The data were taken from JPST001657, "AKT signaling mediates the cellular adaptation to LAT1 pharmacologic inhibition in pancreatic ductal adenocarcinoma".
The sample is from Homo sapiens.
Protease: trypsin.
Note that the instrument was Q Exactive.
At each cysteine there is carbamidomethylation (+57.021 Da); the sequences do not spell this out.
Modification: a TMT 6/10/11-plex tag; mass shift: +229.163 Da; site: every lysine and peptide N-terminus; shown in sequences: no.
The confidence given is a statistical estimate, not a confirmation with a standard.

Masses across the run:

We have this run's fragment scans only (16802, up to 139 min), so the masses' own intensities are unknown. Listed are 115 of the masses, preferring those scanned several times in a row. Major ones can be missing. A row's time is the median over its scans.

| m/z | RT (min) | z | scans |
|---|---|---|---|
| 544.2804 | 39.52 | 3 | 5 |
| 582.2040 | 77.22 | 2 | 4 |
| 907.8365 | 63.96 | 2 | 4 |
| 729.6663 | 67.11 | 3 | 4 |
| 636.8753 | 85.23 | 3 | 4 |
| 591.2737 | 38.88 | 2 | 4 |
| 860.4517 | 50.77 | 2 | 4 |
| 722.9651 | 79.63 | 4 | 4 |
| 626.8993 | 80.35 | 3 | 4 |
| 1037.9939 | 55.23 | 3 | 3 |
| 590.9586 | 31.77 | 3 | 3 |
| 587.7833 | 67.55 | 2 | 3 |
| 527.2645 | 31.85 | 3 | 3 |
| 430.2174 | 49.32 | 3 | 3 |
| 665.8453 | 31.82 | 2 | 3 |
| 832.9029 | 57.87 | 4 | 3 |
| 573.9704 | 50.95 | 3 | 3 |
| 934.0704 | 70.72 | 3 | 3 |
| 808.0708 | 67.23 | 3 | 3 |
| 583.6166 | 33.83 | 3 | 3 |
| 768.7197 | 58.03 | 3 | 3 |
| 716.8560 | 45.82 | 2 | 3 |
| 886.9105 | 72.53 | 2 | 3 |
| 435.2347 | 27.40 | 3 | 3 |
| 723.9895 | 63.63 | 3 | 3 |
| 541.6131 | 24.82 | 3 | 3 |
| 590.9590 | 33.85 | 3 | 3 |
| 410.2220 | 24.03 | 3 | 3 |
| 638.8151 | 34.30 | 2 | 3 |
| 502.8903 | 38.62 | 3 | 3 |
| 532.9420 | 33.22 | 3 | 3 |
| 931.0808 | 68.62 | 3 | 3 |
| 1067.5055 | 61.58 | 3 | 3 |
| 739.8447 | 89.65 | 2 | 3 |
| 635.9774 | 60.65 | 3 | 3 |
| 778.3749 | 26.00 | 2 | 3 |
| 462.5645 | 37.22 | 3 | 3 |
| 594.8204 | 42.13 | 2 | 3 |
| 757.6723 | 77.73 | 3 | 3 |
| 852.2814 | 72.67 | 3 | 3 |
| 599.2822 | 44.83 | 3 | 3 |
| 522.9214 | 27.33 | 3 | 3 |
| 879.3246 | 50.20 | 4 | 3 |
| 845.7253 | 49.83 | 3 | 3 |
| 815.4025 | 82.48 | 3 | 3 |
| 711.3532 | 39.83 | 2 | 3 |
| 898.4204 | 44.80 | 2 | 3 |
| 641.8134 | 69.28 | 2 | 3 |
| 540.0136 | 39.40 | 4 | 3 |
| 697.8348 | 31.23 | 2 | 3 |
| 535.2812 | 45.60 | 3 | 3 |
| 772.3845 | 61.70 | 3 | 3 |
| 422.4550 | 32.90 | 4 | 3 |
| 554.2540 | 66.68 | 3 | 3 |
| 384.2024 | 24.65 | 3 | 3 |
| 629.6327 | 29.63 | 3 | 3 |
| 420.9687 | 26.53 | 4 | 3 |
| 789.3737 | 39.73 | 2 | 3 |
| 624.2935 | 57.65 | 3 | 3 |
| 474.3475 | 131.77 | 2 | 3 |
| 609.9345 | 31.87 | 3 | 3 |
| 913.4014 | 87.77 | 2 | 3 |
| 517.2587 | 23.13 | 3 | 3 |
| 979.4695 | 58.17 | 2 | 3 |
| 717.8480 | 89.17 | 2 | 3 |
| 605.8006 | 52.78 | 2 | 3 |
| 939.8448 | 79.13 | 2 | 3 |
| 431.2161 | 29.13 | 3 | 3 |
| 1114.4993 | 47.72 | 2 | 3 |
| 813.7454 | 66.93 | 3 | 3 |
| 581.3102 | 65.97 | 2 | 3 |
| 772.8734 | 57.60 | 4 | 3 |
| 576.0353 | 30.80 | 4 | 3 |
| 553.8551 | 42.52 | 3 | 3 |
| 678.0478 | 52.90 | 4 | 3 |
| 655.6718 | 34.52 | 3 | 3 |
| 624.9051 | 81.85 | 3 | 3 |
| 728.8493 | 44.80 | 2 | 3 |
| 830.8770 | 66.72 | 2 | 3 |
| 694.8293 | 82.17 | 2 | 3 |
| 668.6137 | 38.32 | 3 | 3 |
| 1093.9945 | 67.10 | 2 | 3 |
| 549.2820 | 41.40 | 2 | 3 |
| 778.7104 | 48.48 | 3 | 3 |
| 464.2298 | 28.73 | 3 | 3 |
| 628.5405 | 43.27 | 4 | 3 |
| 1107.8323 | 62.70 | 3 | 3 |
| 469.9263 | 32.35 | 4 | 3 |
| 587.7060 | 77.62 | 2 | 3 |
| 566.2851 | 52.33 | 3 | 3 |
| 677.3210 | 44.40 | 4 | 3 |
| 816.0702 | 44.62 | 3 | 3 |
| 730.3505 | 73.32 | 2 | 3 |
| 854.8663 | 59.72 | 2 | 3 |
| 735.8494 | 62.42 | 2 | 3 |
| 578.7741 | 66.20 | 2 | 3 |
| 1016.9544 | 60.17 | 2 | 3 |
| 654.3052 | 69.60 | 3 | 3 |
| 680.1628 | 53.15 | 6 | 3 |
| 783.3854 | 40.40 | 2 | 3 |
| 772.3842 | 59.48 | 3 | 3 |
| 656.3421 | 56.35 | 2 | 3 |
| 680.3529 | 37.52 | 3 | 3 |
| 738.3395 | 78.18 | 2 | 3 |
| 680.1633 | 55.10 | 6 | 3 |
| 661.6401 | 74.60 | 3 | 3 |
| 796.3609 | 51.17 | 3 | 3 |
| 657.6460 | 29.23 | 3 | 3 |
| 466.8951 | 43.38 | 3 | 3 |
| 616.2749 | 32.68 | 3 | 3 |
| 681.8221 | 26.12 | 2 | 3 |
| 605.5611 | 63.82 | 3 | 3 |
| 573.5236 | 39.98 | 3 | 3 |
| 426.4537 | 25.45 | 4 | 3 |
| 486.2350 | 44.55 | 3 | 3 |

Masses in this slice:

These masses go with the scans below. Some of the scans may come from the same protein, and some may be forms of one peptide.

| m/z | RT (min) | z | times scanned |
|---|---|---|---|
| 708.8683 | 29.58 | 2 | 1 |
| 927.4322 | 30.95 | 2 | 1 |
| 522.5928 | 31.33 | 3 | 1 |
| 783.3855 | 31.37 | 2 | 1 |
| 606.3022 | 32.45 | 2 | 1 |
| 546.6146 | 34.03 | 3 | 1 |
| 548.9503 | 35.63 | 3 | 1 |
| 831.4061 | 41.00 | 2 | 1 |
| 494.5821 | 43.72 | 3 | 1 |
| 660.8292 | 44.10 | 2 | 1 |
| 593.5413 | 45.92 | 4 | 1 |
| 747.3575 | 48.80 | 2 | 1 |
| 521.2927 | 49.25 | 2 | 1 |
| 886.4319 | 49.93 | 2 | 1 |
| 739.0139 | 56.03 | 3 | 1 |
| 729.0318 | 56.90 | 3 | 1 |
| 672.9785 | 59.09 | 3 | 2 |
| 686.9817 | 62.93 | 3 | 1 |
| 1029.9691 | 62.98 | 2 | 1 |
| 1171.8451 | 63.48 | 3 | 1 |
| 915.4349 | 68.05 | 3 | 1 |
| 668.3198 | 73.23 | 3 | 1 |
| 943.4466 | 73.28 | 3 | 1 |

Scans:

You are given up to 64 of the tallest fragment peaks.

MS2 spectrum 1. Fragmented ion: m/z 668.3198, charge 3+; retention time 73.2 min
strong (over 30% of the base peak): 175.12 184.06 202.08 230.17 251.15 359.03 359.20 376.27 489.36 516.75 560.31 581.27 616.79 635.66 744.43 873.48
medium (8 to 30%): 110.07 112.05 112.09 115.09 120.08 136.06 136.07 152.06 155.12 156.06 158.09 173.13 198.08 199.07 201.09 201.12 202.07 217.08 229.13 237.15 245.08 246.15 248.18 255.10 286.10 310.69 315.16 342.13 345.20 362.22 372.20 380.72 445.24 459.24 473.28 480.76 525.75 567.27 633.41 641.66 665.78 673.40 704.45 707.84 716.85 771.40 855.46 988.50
Peak identities:
  112.09 imm R-NH3
  120.08 imm F
  158.09 y1-NH3
  173.13 LS-CO internal
  175.12 y1
  201.09 AE internal
  201.12 LS internal
  202.08 SN internal
  217.08 ED-CO internal
  229.13 y2-NH3
  230.17 cleaved tag
  245.08 ED internal
  246.15 y2
  251.15 b2^2
  315.16 LSN internal
  345.20 b1
  359.20 b4-H3PO4^2
  459.24 b6-H3PO4^2
  473.28 y4
  516.75 b7-H3PO4^2
  560.31 y5
  581.27 b8-H3PO4^2
  616.79 b9-H3PO4^2
  635.66 parent-H3PO4^3
  665.78 b9^2
  673.40 y6
  716.85 b11-H3PO4^2
  744.43 y7
  855.46 y8-H2O
  873.48 y8
  988.50 y9
Top candidate: DRFS[+79.9663]AEDEALSNIAR [99%]
Protein: Leucine-rich repeat flightless-interacting protein 2 (LRRFIP2, Q9Y608)

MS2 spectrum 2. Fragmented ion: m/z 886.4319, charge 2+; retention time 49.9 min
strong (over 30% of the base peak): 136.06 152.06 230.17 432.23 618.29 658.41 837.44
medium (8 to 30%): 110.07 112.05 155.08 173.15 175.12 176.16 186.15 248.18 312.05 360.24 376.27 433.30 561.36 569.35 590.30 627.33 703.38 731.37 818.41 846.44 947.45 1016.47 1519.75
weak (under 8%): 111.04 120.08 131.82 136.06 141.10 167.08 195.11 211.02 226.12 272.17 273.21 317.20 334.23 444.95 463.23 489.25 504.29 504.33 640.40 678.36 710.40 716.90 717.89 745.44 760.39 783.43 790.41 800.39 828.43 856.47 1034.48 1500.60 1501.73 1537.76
Peak identities:
  226.12 PGA internal
  230.17 cleaved tag
  317.20 b1
  376.27 y1
  432.23 b2
  433.30 y2
  489.25 b3
  504.33 y3
  561.36 y4
  590.30 a4
  618.29 b4
  658.41 y5
  703.38 a5
  731.37 b5
  745.44 y6
  800.39 b6-H3PO4
  837.44 parent-H3PO4^2
  856.47 y7-H2O
  1016.47 b8-H3PO4
Top candidate: SN[+0.9840]GELS[+79.9663]ESPGAGK [90%]
Protein: Nucleosome-remodeling factor subunit BPTF (BPTF, Q12830)

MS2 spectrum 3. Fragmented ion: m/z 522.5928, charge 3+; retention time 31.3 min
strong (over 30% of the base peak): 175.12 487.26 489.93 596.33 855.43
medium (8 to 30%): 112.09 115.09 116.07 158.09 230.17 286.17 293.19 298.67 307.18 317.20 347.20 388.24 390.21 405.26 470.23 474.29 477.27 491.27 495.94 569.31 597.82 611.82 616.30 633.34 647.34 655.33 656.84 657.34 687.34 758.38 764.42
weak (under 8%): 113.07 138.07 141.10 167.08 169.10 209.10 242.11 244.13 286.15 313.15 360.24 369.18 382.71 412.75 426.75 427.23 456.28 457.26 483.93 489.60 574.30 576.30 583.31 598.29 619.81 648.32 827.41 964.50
Peak identities:
  112.09 imm R-NH3
  141.10 PA-CO internal
  158.09 y1-NH3
  169.10 PA internal
  175.12 y1
  230.17 cleaved tag
  242.11 PSG internal
  244.13 y5^2
  286.15 y3-NH3
  307.18 b4-H3PO4^2
  313.15 PSGA internal
  317.20 b1
  360.24 a2
  369.18 PAAE internal
  388.24 b2
  390.21 y4
  426.75 b7-H3PO4^2
  457.26 b3-H3PO4
  470.23 y5-NH3
  487.26 y5
  489.93 parent-H3PO4^3
  491.27 b8-H3PO4^2
  576.30 y12-H3PO4^2
  583.31 b10-H3PO4^2
  598.29 y6-H2O
  611.82 b11-H3PO4^2
  616.30 y6
  647.34 b12-H3PO4^2
  687.34 y7
  758.38 y8
  855.43 y9
Top candidate: SAS[+79.9663]RPAAEPSGAR [98%]
Protein: Protein FAM171A2 (FAM171A2, A8MVW0)

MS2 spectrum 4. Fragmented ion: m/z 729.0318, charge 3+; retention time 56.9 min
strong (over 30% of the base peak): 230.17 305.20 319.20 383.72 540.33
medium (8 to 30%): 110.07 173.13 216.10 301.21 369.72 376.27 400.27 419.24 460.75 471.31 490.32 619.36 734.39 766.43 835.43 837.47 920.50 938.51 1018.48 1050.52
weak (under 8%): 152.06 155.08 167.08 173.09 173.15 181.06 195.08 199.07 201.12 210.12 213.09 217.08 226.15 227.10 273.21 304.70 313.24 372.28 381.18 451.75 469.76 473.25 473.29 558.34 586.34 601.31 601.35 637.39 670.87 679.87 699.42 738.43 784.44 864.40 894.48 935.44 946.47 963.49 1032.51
Peak identities:
  155.08 AT-H2O internal
  173.09 AT internal
  173.13 TV-CO internal
  199.07 TD-H2O internal
  201.12 TV internal
  216.10 SQ internal
  217.08 TD internal
  227.10 PE internal
  230.17 cleaved tag
  273.21 a1
  301.21 b1
  372.28 a2
  376.27 y1
  400.27 b2
  471.31 b3
  473.29 y2-NH3
  490.32 y2
  540.33 b4-H3PO4
  601.35 y3-H2O
  619.36 y3
  637.39 b5-H3PO4
  734.39 y4
  766.43 b6-H3PO4
  835.43 y5
  837.47 b7-H3PO4
  864.40 b6
  935.44 b7
  938.51 b8-H3PO4
  946.47 y6-NH3
  963.49 y6
  1018.48 b8-H2O
  1032.51 y7-H2O
  1050.52 y7
Top candidate: AVAS[+79.9663]PEATVSQTDENK [99%]
Protein: WASH complex subunit 2A (WASHC2A, Q641Q2) (or a close relative)

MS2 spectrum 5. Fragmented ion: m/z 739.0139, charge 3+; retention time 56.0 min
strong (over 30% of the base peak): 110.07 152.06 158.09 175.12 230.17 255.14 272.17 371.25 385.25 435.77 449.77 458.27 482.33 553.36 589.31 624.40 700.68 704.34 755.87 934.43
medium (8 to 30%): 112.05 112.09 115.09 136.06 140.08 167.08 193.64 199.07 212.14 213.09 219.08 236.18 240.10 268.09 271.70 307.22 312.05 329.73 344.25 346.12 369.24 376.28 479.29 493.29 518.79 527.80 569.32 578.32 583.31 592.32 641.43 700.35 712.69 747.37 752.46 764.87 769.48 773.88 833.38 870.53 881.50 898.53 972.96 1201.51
Peak identities:
  112.09 imm R-NH3
  158.09 y1-NH3
  175.12 y1
  193.64 b1^2
  219.08 MS internal
  230.17 cleaved tag
  255.14 y2-NH3
  272.17 y2
  346.12 TED internal
  385.25 b5^2
  449.77 b6^2
  458.27 y4
  482.33 b2-NH3
  493.29 b7^2
  527.80 b8-H3PO4^2
  553.36 b3-NH3
  589.31 y5
  592.32 b9-H3PO4^2
  624.40 b4-NH3
  641.43 b4
  704.34 y6
  752.46 b5-NH3
  764.87 b12-H3PO4^2
  769.48 b5
  833.38 y7
  870.53 a6
  881.50 b6-NH3
  898.53 b6
  934.43 y8
Top candidate: RLAAQESS[+79.9663]ETEDMSVPR [90%] or RLAAQES[+79.9663]SETEDMSVPR [5%]
Too few site-determining ions to place the modification firmly.
Protein: WASH complex subunit 2A (WASHC2A, Q641Q2)

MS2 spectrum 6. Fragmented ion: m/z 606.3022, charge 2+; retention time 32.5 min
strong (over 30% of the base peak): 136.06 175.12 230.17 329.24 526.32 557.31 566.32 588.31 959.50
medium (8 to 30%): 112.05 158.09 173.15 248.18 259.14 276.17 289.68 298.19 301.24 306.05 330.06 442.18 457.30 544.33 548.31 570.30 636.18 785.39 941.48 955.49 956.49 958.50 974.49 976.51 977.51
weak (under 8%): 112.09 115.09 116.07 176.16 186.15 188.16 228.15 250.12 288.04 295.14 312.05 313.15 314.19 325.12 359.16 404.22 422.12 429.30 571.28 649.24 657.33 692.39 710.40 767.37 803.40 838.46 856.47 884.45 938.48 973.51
Peak identities:
  112.09 imm R-NH3
  158.09 y1-NH3
  175.12 y1
  230.17 cleaved tag
  259.14 y2-NH3
  276.17 y2
  295.14 PSQ-H2O internal
  301.24 a1
  313.15 PSQ internal
  329.24 b1
  404.22 y3
  429.30 a2
  457.30 b2
  526.32 b3-H3PO4
  557.31 parent-H3PO4^2
  570.30 y5-H2O
  571.28 y5-NH3
  588.31 y5
  657.33 y6-H3PO4
  710.40 b5-H3PO4
  785.39 y7-H3PO4
  838.46 b6-H3PO4
Top candidate: VQS[+79.9663]PSQTR [99%]
Protein: Nucleosome-remodeling factor subunit BPTF (BPTF, Q12830)

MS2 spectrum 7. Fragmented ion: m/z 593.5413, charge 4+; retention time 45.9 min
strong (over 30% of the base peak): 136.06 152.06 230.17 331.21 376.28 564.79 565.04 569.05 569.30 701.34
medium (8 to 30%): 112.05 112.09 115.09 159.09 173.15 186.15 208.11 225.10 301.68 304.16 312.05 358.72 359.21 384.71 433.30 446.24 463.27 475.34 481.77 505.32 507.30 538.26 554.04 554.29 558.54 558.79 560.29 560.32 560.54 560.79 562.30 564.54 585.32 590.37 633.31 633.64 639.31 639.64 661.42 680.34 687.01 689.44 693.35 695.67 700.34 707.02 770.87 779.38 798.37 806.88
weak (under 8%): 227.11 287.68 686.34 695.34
Peak identities:
  112.09 imm R-NH3
  159.09 imm W
  230.17 cleaved tag
  301.68 b3^2
  331.21 y3^2
  359.21 b1
  376.28 y1
  384.71 b5-H3PO4^2
  446.24 b2
  481.77 y5^2
  505.32 y2
  569.05 parent-H3PO4^4
  569.30 parent-H3PO4^4 M+1
  585.32 b3-NH3
  661.42 y3
  680.34 y8-NH3^2
  806.88 b11-H3PO4^2
Top candidate: ESRPS[+79.9663]EEREWDREK [99%]
Protein: Eukaryotic translation initiation factor 3 subunit A (EIF3A, Q14152)

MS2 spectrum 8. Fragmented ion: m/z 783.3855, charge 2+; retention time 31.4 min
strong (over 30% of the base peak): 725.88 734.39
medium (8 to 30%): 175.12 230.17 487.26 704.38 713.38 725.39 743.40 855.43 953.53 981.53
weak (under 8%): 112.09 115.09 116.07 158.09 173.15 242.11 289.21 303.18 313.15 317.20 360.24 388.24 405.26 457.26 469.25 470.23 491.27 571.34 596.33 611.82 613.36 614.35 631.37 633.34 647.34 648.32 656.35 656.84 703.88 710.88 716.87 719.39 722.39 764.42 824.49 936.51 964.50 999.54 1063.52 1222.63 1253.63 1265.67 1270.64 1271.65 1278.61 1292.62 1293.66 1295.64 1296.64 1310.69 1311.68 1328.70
Same neutral mass as scan 3, in a different charge state and at about the same time. Recurring here: scan 3's b1, b2, y1, y5 and y9.
Peak identities:
  112.09 imm R-NH3
  158.09 y1-NH3
  175.12 y1
  230.17 cleaved tag
  242.11 PSG internal
  289.21 a1
  303.18 y3
  313.15 PSGA internal
  317.20 b1
  360.24 a2
  388.24 b2
  457.26 b3-H3PO4
  469.25 y5-H2O
  470.23 y5-NH3
  487.26 y5
  491.27 b8-H3PO4^2
  611.82 b11-H3PO4^2
  613.36 b4-H3PO4
  647.34 b12-H3PO4^2
  734.39 parent-H3PO4^2
  855.43 y9
  981.53 b8-H3PO4
  1222.63 b11-H3PO4
Top candidate: SAS[+79.9663]RPAAEPSGAR [99%]
Protein: Protein FAM171A2 (FAM171A2, A8MVW0)

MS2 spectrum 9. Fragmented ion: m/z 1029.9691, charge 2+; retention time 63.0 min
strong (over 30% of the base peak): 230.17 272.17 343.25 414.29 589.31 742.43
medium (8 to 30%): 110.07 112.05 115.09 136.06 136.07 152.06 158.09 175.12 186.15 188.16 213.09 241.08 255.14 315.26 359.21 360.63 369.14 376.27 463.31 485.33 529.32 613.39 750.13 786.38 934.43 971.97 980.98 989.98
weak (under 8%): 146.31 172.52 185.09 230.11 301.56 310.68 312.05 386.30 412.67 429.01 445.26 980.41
Relative to scan 5, this peptide measures about 156.10 Da lighter. Recurring here: that scan's y1, y2, y5 and y8. Shifted by that mass: scan 5's b4 to 485.33 (b3 here), b5 to 613.39 (b4 here), b6 to 742.43 (b5 here).
Peak identities:
  158.09 y1-NH3
  175.12 y1
  230.17 cleaved tag
  255.14 y2-NH3
  272.17 y2
  315.26 a1
  343.25 b1
  386.30 a2
  414.29 b2
  485.33 b3
  589.31 y5
  613.39 b4
  742.43 b5
  934.43 y8
  980.98 parent-H3PO4^2
Top candidate: LAAQES[+79.9663]SETEDMSVPR [50%] or LAAQESS[+79.9663]ETEDMSVPR [45%]
Too few site-determining ions to place the modification firmly.
Protein: WASH complex subunit 2A (WASHC2A, Q641Q2)

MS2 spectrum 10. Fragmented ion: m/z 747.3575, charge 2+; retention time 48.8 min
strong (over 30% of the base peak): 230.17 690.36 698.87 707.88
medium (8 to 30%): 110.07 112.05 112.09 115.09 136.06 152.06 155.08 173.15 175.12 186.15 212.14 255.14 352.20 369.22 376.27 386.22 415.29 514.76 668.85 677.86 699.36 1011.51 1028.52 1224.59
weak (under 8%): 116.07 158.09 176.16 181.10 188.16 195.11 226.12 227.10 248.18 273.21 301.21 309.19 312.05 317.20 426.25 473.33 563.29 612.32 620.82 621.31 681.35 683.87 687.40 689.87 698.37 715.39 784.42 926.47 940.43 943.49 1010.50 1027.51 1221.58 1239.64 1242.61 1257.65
Peak identities:
  112.09 imm R-NH3
  158.09 y1-NH3
  175.12 y1
  230.17 cleaved tag
  255.14 y2-NH3
  273.21 a1
  301.21 b1
  352.20 y3-NH3
  369.22 y3
  426.25 y4
  612.32 y5
  681.35 y6-H3PO4
  687.40 a4
  698.37 parent-H3PO4^2
  715.39 b4
  784.42 b5-H3PO4
  1027.51 b7-H3PO4
Top candidate: AREES[+79.9663]WGPPR [99%]
Protein: Eukaryotic translation initiation factor 3 subunit A (EIF3A, Q14152)

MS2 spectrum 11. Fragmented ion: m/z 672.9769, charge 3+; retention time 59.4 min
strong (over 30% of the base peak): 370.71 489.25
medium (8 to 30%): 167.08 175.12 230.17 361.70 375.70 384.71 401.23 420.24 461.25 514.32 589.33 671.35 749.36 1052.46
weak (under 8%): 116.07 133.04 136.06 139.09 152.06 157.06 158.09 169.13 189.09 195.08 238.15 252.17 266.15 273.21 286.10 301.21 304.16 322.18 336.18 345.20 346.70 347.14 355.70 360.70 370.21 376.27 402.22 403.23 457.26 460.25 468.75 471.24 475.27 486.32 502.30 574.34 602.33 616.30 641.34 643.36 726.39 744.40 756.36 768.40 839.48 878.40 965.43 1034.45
Peak identities:
  133.04 imm C(cam)
  158.09 y1-NH3
  175.12 y1
  230.17 cleaved tag
  304.16 y2
  345.20 b1
  347.14 CSV internal
  402.22 b2
  403.23 y3
  461.25 a3
  471.24 b3-H2O
  489.25 b3
  502.30 y4
  574.34 a4
  589.33 y5
  602.33 b4
  671.35 b5-H3PO4
  749.36 y6
  768.40 b6-H3PO4
  878.40 y7
  965.43 y8
  1034.45 y9-H2O
  1052.46 y9
Top candidate: DGSIS[+79.9663]PVSSECSVVER [99%]
Protein: Zinc finger and BTB domain-containing protein 44 (ZBTB44, Q8NCP5)

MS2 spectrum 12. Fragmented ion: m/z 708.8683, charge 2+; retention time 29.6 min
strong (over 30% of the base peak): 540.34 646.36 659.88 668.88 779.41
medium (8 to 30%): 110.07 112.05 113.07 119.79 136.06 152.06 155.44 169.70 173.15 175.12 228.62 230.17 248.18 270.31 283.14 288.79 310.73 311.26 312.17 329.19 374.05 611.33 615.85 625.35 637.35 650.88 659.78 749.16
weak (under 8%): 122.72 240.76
Peak identities: none
Top candidate: no reliable match

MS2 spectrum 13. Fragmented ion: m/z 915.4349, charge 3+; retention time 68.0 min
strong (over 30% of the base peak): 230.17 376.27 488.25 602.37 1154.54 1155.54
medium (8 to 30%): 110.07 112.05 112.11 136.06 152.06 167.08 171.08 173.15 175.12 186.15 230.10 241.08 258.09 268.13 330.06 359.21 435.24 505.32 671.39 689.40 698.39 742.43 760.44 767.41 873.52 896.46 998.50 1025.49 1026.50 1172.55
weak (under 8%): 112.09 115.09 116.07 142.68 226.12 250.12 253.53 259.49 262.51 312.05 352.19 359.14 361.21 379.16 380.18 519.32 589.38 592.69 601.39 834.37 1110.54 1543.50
Peak identities: none
Top candidate: unidentified

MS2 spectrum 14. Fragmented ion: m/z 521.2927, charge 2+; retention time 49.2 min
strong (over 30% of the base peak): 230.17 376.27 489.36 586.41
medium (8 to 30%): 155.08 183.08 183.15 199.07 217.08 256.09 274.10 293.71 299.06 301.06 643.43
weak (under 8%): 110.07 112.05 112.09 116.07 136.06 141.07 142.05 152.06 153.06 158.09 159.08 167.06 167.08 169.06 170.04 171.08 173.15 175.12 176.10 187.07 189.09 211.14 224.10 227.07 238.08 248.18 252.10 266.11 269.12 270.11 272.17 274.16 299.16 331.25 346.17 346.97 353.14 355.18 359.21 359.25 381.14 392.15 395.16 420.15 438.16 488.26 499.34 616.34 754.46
Peak identities: none
Top candidate: unassigned

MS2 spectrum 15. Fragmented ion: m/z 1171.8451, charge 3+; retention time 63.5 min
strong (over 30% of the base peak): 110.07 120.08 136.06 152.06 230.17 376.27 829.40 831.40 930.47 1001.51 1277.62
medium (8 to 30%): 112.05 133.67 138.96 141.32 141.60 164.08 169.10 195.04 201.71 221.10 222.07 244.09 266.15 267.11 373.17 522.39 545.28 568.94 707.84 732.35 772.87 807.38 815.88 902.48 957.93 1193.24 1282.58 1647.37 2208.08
Peak identities: none
Top candidate: none found

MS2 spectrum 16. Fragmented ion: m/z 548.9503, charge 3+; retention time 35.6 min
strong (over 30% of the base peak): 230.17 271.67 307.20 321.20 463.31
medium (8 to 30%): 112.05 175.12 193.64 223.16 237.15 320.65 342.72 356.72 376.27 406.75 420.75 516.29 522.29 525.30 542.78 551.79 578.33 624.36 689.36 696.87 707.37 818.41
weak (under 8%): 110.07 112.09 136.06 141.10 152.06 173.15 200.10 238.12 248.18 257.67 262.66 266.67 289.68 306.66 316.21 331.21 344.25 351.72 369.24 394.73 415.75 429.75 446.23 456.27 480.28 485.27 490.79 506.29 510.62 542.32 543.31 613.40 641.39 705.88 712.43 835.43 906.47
Peak identities:
  112.09 imm R-NH3
  193.64 b1^2
  200.10 AQ internal
  230.17 cleaved tag
  237.15 b2^2
  271.67 b3-H3PO4^2
  320.65 b3^2
  321.20 b4-H3PO4^2
  356.72 b5-H3PO4^2
  376.27 y1
  420.75 b6-H3PO4^2
  456.27 b2-NH3
  463.31 y2
  485.27 b7-H3PO4^2
  516.29 parent-H3PO4^3
  542.32 b3-H3PO4
  542.78 b8-H3PO4^2
  578.33 y3
  641.39 b4-H3PO4
  689.36 y4-H2O
  707.37 y4
  712.43 b5-H3PO4
  818.41 y5-NH3
  835.43 y5
  906.47 y6
Top candidate: RSS[+79.9663]VAQEDSK [95%]
Protein: Pleckstrin homology domain-containing family G member 3 (PLEKHG3, A1L390)

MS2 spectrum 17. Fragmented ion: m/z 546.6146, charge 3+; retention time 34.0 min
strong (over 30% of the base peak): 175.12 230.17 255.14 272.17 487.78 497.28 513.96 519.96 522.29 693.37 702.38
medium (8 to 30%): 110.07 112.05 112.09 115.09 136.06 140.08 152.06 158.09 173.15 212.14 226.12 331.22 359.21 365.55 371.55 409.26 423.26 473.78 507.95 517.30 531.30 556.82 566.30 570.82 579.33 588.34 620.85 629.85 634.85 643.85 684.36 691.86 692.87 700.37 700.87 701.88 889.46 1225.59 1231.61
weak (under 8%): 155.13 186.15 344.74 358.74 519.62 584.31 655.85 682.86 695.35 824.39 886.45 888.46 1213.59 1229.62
Peak identities:
  112.09 imm R-NH3
  158.09 y1-NH3
  175.12 y1
  230.17 cleaved tag
  255.14 y2-NH3
  272.17 y2
  331.22 a1
  358.74 b2^2
  359.21 b1
  423.26 b3^2
  487.78 b4^2
  497.28 y4
  513.96 parent-H3PO4^3
  522.29 b5-H3PO4^2
  566.30 y5-H3PO4
  570.82 b6-H3PO4^2
  634.85 b7-H3PO4^2
  695.35 y6-H3PO4
  824.39 y7-H3PO4
Top candidate: EKEES[+79.9663]PQPR [99%]
Protein: Protein CUSTOS (CUSTOS, Q96C57)

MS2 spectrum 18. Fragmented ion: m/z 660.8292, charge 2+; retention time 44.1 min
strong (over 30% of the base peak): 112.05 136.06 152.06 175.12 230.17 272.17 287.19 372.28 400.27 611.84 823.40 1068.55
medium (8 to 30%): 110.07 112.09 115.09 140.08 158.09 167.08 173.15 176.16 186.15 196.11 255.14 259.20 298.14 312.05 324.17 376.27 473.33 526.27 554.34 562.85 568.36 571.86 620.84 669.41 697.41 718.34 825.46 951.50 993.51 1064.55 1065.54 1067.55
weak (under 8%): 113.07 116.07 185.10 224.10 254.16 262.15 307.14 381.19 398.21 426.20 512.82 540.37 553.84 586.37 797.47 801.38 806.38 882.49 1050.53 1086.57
Peak identities:
  112.09 imm R-NH3
  158.09 y1-NH3
  175.12 y1
  230.17 cleaved tag
  254.16 y2-H2O
  255.14 y2-NH3
  259.20 a1
  272.17 y2
  287.19 b1
  298.14 PAE internal
  372.28 a2
  398.21 y4-H3PO4
  400.27 b2
  426.20 PAEQ internal
  526.27 y5-H3PO4
  540.37 a4
  568.36 b4
  611.84 parent-H3PO4^2
  669.41 a5
  697.41 b5
  797.47 a6
  823.40 y8-H3PO4
  825.46 b6
  882.49 b7
  951.50 b8-H3PO4
Top candidate: GLPAEQGS[+79.9663]PR [99%]
Protein: Spectrin beta chain, non-erythrocytic 1 (SPTBN1, Q01082)

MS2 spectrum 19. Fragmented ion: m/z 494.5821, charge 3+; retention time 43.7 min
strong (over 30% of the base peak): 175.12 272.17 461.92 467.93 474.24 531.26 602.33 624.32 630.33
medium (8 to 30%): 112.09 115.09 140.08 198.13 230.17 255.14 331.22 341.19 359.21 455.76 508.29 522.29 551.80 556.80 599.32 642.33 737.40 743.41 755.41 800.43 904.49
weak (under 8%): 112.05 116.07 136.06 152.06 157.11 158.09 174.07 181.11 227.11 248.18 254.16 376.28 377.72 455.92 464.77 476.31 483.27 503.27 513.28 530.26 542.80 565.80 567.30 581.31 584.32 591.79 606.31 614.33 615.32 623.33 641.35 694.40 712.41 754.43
Peak identities:
  112.09 imm R-NH3
  157.11 y1-H2O
  158.09 y1-NH3
  175.12 y1
  230.17 cleaved tag
  254.16 y2-H2O
  255.14 y2-NH3
  272.17 y2
  331.22 a1
  341.19 y3-H3PO4
  359.21 b1
  377.72 y7-H3PO4^2
  455.76 y9-H3PO4^2
  461.92 parent-H3PO4^3
  474.24 b2
  503.27 a3
  513.28 b8-H2O^2
  522.29 b8^2
  531.26 b3
  556.80 b9-H3PO4^2
  584.32 y5-H3PO4
  602.33 a4
  630.33 b4
  641.35 y6-H3PO4
  743.41 b5
  754.43 y7-H3PO4
  800.43 b6
Top candidate: EDGVLGSRS[+79.9663]PR [99%]
Protein: Protein FAM193A (FAM193A, P78312)

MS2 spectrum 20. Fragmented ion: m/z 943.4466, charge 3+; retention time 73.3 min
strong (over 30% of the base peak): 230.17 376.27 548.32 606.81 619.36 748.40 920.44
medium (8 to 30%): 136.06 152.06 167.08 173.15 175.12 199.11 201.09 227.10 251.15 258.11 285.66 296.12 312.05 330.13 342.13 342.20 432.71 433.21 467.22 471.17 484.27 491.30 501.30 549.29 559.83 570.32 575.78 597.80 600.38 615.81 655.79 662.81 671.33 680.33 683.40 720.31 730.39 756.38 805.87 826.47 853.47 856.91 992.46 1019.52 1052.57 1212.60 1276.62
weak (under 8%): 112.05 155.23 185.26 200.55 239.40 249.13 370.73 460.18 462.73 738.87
Peak identities:
  199.11 PE-CO internal
  201.09 AE internal
  227.10 PE internal
  230.17 cleaved tag
  251.15 b2^2
  258.11 GAE internal
  285.66 b3-H3PO4^2
  342.13 PED internal
  342.20 b4-H3PO4^2
  376.27 y1
  432.71 b5-H2O^2
  433.21 b5-NH3^2
  471.17 PEDE internal
  484.27 b2-NH3
  491.30 y2
  501.30 b2
  548.32 y3
  549.29 b8-H3PO4^2
  570.32 b3-H3PO4
  606.81 b9-H3PO4^2
  619.36 y4
  655.79 b9^2
  671.33 b10-H3PO4^2
  683.40 b4-H3PO4
  720.31 b10^2
  730.39 y5-H2O
  748.40 y5
  756.38 b12-H3PO4^2
  920.44 y7
  1019.52 y8
  1212.60 b9-H3PO4
  1276.62 y11
Top candidate: RDS[+79.9663]LTSPEDELGAEVGDEAGDK [95%]
Protein: Protein FAM171A2 (FAM171A2, A8MVW0)

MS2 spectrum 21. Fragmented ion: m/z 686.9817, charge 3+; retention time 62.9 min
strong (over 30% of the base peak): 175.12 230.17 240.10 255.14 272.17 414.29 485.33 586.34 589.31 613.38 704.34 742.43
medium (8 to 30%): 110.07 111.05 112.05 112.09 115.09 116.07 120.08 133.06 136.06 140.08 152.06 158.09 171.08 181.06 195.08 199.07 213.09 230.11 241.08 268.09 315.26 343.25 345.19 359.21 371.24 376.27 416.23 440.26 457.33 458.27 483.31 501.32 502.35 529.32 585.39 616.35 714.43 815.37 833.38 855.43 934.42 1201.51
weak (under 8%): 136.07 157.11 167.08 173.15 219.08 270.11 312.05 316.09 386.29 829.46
Relative to scan 5, the neutral mass is about 156.10 Da lighter. Shared peaks include scan 5's y1, y2, y4, y5, y6, y7 and y8. Shifted by that mass: that scan's b4 to 485.33 (b3 here), b5 to 613.38 (b4 here), b6 to 742.43 (b5 here).
Peak identities:
  112.09 imm R-NH3
  157.11 y1-H2O
  158.09 y1-NH3
  175.12 y1
  219.08 MS internal
  230.17 cleaved tag
  255.14 y2-NH3
  272.17 y2
  315.26 a1
  343.25 b1
  371.24 y3
  386.29 a2
  414.29 b2
  440.26 y4-H2O
  457.33 a3
  458.27 y4
  485.33 b3
  585.39 a4
  589.31 y5
  613.38 b4
  704.34 y6
  714.43 a5
  742.43 b5
  815.37 y7-H2O
  829.46 b6
  833.38 y7
  934.42 y8
Top candidate: LAAQESS[+79.9663]ETEDMSVPR [90%]
Protein: WASH complex subunit 2A (WASHC2A, Q641Q2)

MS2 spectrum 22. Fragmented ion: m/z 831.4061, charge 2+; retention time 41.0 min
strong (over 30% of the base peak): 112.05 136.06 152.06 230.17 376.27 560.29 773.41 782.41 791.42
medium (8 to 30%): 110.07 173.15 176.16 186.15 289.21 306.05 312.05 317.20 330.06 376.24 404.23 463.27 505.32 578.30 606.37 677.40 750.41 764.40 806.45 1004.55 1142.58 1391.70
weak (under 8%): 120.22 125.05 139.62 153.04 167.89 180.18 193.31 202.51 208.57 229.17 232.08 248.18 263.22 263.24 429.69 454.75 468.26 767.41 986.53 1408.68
Peak identities:
  230.17 cleaved tag
  289.21 a1
  317.20 b1
  376.24 a2
  376.27 y1
  404.23 b2
  463.27 a3
  505.32 y2
  560.29 b4-H3PO4
  606.37 y3
  677.40 y4
  782.41 parent-H3PO4^2
  806.45 y5
  986.53 y7-H2O
  1004.55 y7
Top candidate: SSSS[+79.9663]PTEATEK [80%] or SSS[+79.9663]SPTEATEK [20%]
Too few site-determining ions to place the modification firmly.
Protein: C-type mannose receptor 2 (MRC2, Q9UBG0)

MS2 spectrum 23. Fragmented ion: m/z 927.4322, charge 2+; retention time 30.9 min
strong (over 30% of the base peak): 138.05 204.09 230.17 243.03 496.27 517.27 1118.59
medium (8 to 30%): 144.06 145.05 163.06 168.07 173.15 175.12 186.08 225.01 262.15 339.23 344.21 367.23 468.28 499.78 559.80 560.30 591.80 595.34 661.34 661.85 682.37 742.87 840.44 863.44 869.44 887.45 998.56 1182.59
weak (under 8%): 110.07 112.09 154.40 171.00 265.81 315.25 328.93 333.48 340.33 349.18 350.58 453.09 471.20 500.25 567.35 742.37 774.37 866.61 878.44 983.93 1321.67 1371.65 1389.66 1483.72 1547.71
Peak identities:
  110.07 imm H
  112.09 imm R-NH3
  175.12 y1
  230.17 cleaved tag
  262.15 y2
  339.23 a1
  349.18 y3
  367.23 b1
  468.28 a2
  496.27 b2
  500.25 y5-NH3
  517.27 y5
  567.35 a3
  595.34 b3
  682.37 b4
  840.44 b6
  878.44 parent-H3PO4^2
  1389.66 y14-H3PO4
Top candidate: HEVSASTQST[+79.9663]PASSR [65%] or HEVSAST[+79.9663]QSTPASSR [20%] or HEVSASTQS[+79.9663]TPASSR [10%]
Too few site-determining ions to place the modification firmly.
Protein: Spectrin beta chain, non-erythrocytic 1 (SPTBN1, Q01082)

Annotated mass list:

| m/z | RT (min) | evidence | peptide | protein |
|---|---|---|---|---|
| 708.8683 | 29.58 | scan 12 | no label | - |
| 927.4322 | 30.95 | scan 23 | HEVSASTQST[+79.9663]PASSR (site uncertain) | SPTBN1 |
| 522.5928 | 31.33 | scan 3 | SAS[+79.9663]RPAAEPSGAR | FAM171A2 |
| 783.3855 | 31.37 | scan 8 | SAS[+79.9663]RPAAEPSGAR | FAM171A2 |
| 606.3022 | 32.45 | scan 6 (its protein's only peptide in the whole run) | VQS[+79.9663]PSQTR | BPTF (rests on one peptide) |
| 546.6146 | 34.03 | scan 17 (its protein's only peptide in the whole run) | EKEES[+79.9663]PQPR | CUSTOS (rests on one peptide) |
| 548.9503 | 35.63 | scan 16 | RSS[+79.9663]VAQEDSK | PLEKHG3 |
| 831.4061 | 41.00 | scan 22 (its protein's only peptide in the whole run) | SSSS[+79.9663]PTEATEK (site uncertain) | MRC2 (rests on one peptide) |
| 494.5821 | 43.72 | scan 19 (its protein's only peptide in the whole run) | EDGVLGSRS[+79.9663]PR | FAM193A (rests on one peptide) |
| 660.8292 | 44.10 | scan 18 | GLPAEQGS[+79.9663]PR | SPTBN1 |
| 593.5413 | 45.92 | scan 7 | ESRPS[+79.9663]EEREWDREK | EIF3A |
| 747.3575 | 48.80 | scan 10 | AREES[+79.9663]WGPPR | EIF3A |
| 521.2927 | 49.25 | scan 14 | no label | - |
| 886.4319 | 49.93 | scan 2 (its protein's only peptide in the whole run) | SN[+0.9840]GELS[+79.9663]ESPGAGK | BPTF (rests on one peptide) |
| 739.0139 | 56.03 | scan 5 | RLAAQESS[+79.9663]ETEDMSVPR (site uncertain) | WASHC2A |
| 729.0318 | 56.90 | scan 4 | AVAS[+79.9663]PEATVSQTDENK | WASHC2A (or a close relative) |
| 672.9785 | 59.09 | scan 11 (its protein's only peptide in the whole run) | DGSIS[+79.9663]PVSSECSVVER | ZBTB44 (rests on one peptide) |
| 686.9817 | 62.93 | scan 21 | LAAQESS[+79.9663]ETEDMSVPR | WASHC2A |
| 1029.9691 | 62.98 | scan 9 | LAAQES[+79.9663]SETEDMSVPR (site uncertain) | WASHC2A |
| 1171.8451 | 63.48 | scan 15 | no label | - |
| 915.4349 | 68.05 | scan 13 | no label | - |
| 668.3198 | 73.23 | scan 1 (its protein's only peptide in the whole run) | DRFS[+79.9663]AEDEALSNIAR | LRRFIP2 (rests on one peptide) |
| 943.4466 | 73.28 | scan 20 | RDS[+79.9663]LTSPEDELGAEVGDEAGDK | FAM171A2 |

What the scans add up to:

- Scans 2 and 6: 2 peptides of Nucleosome-remodeling factor subunit BPTF (BPTF, Q12830). These scans cover residues 756-768 and 2469-2476 of its 3046 residues.
- Scans 3, 8 and 20: 2 peptides of Protein FAM171A2 (FAM171A2, A8MVW0). These scans cover residues 422-434 and 787-808 of its 826 residues.
- Scans 4, 5, 9 and 21: 3 peptides of WASH complex subunit 2A (WASHC2A, Q641Q2). These scans cover residues 495-510 and 1047-1063 of its 1341 residues. 1 of the peptides could also come from a close relative.
- Scans 7 and 10: 2 peptides of Eukaryotic translation initiation factor 3 subunit A (EIF3A, Q14152). These scans cover residues 1184-1207 of its 1382 residues.
- Scans 18 and 23: 2 peptides of Spectrin beta chain, non-erythrocytic 1 (SPTBN1, Q01082). These scans cover residues 2131-2140 and 2311-2325 of its 2364 residues.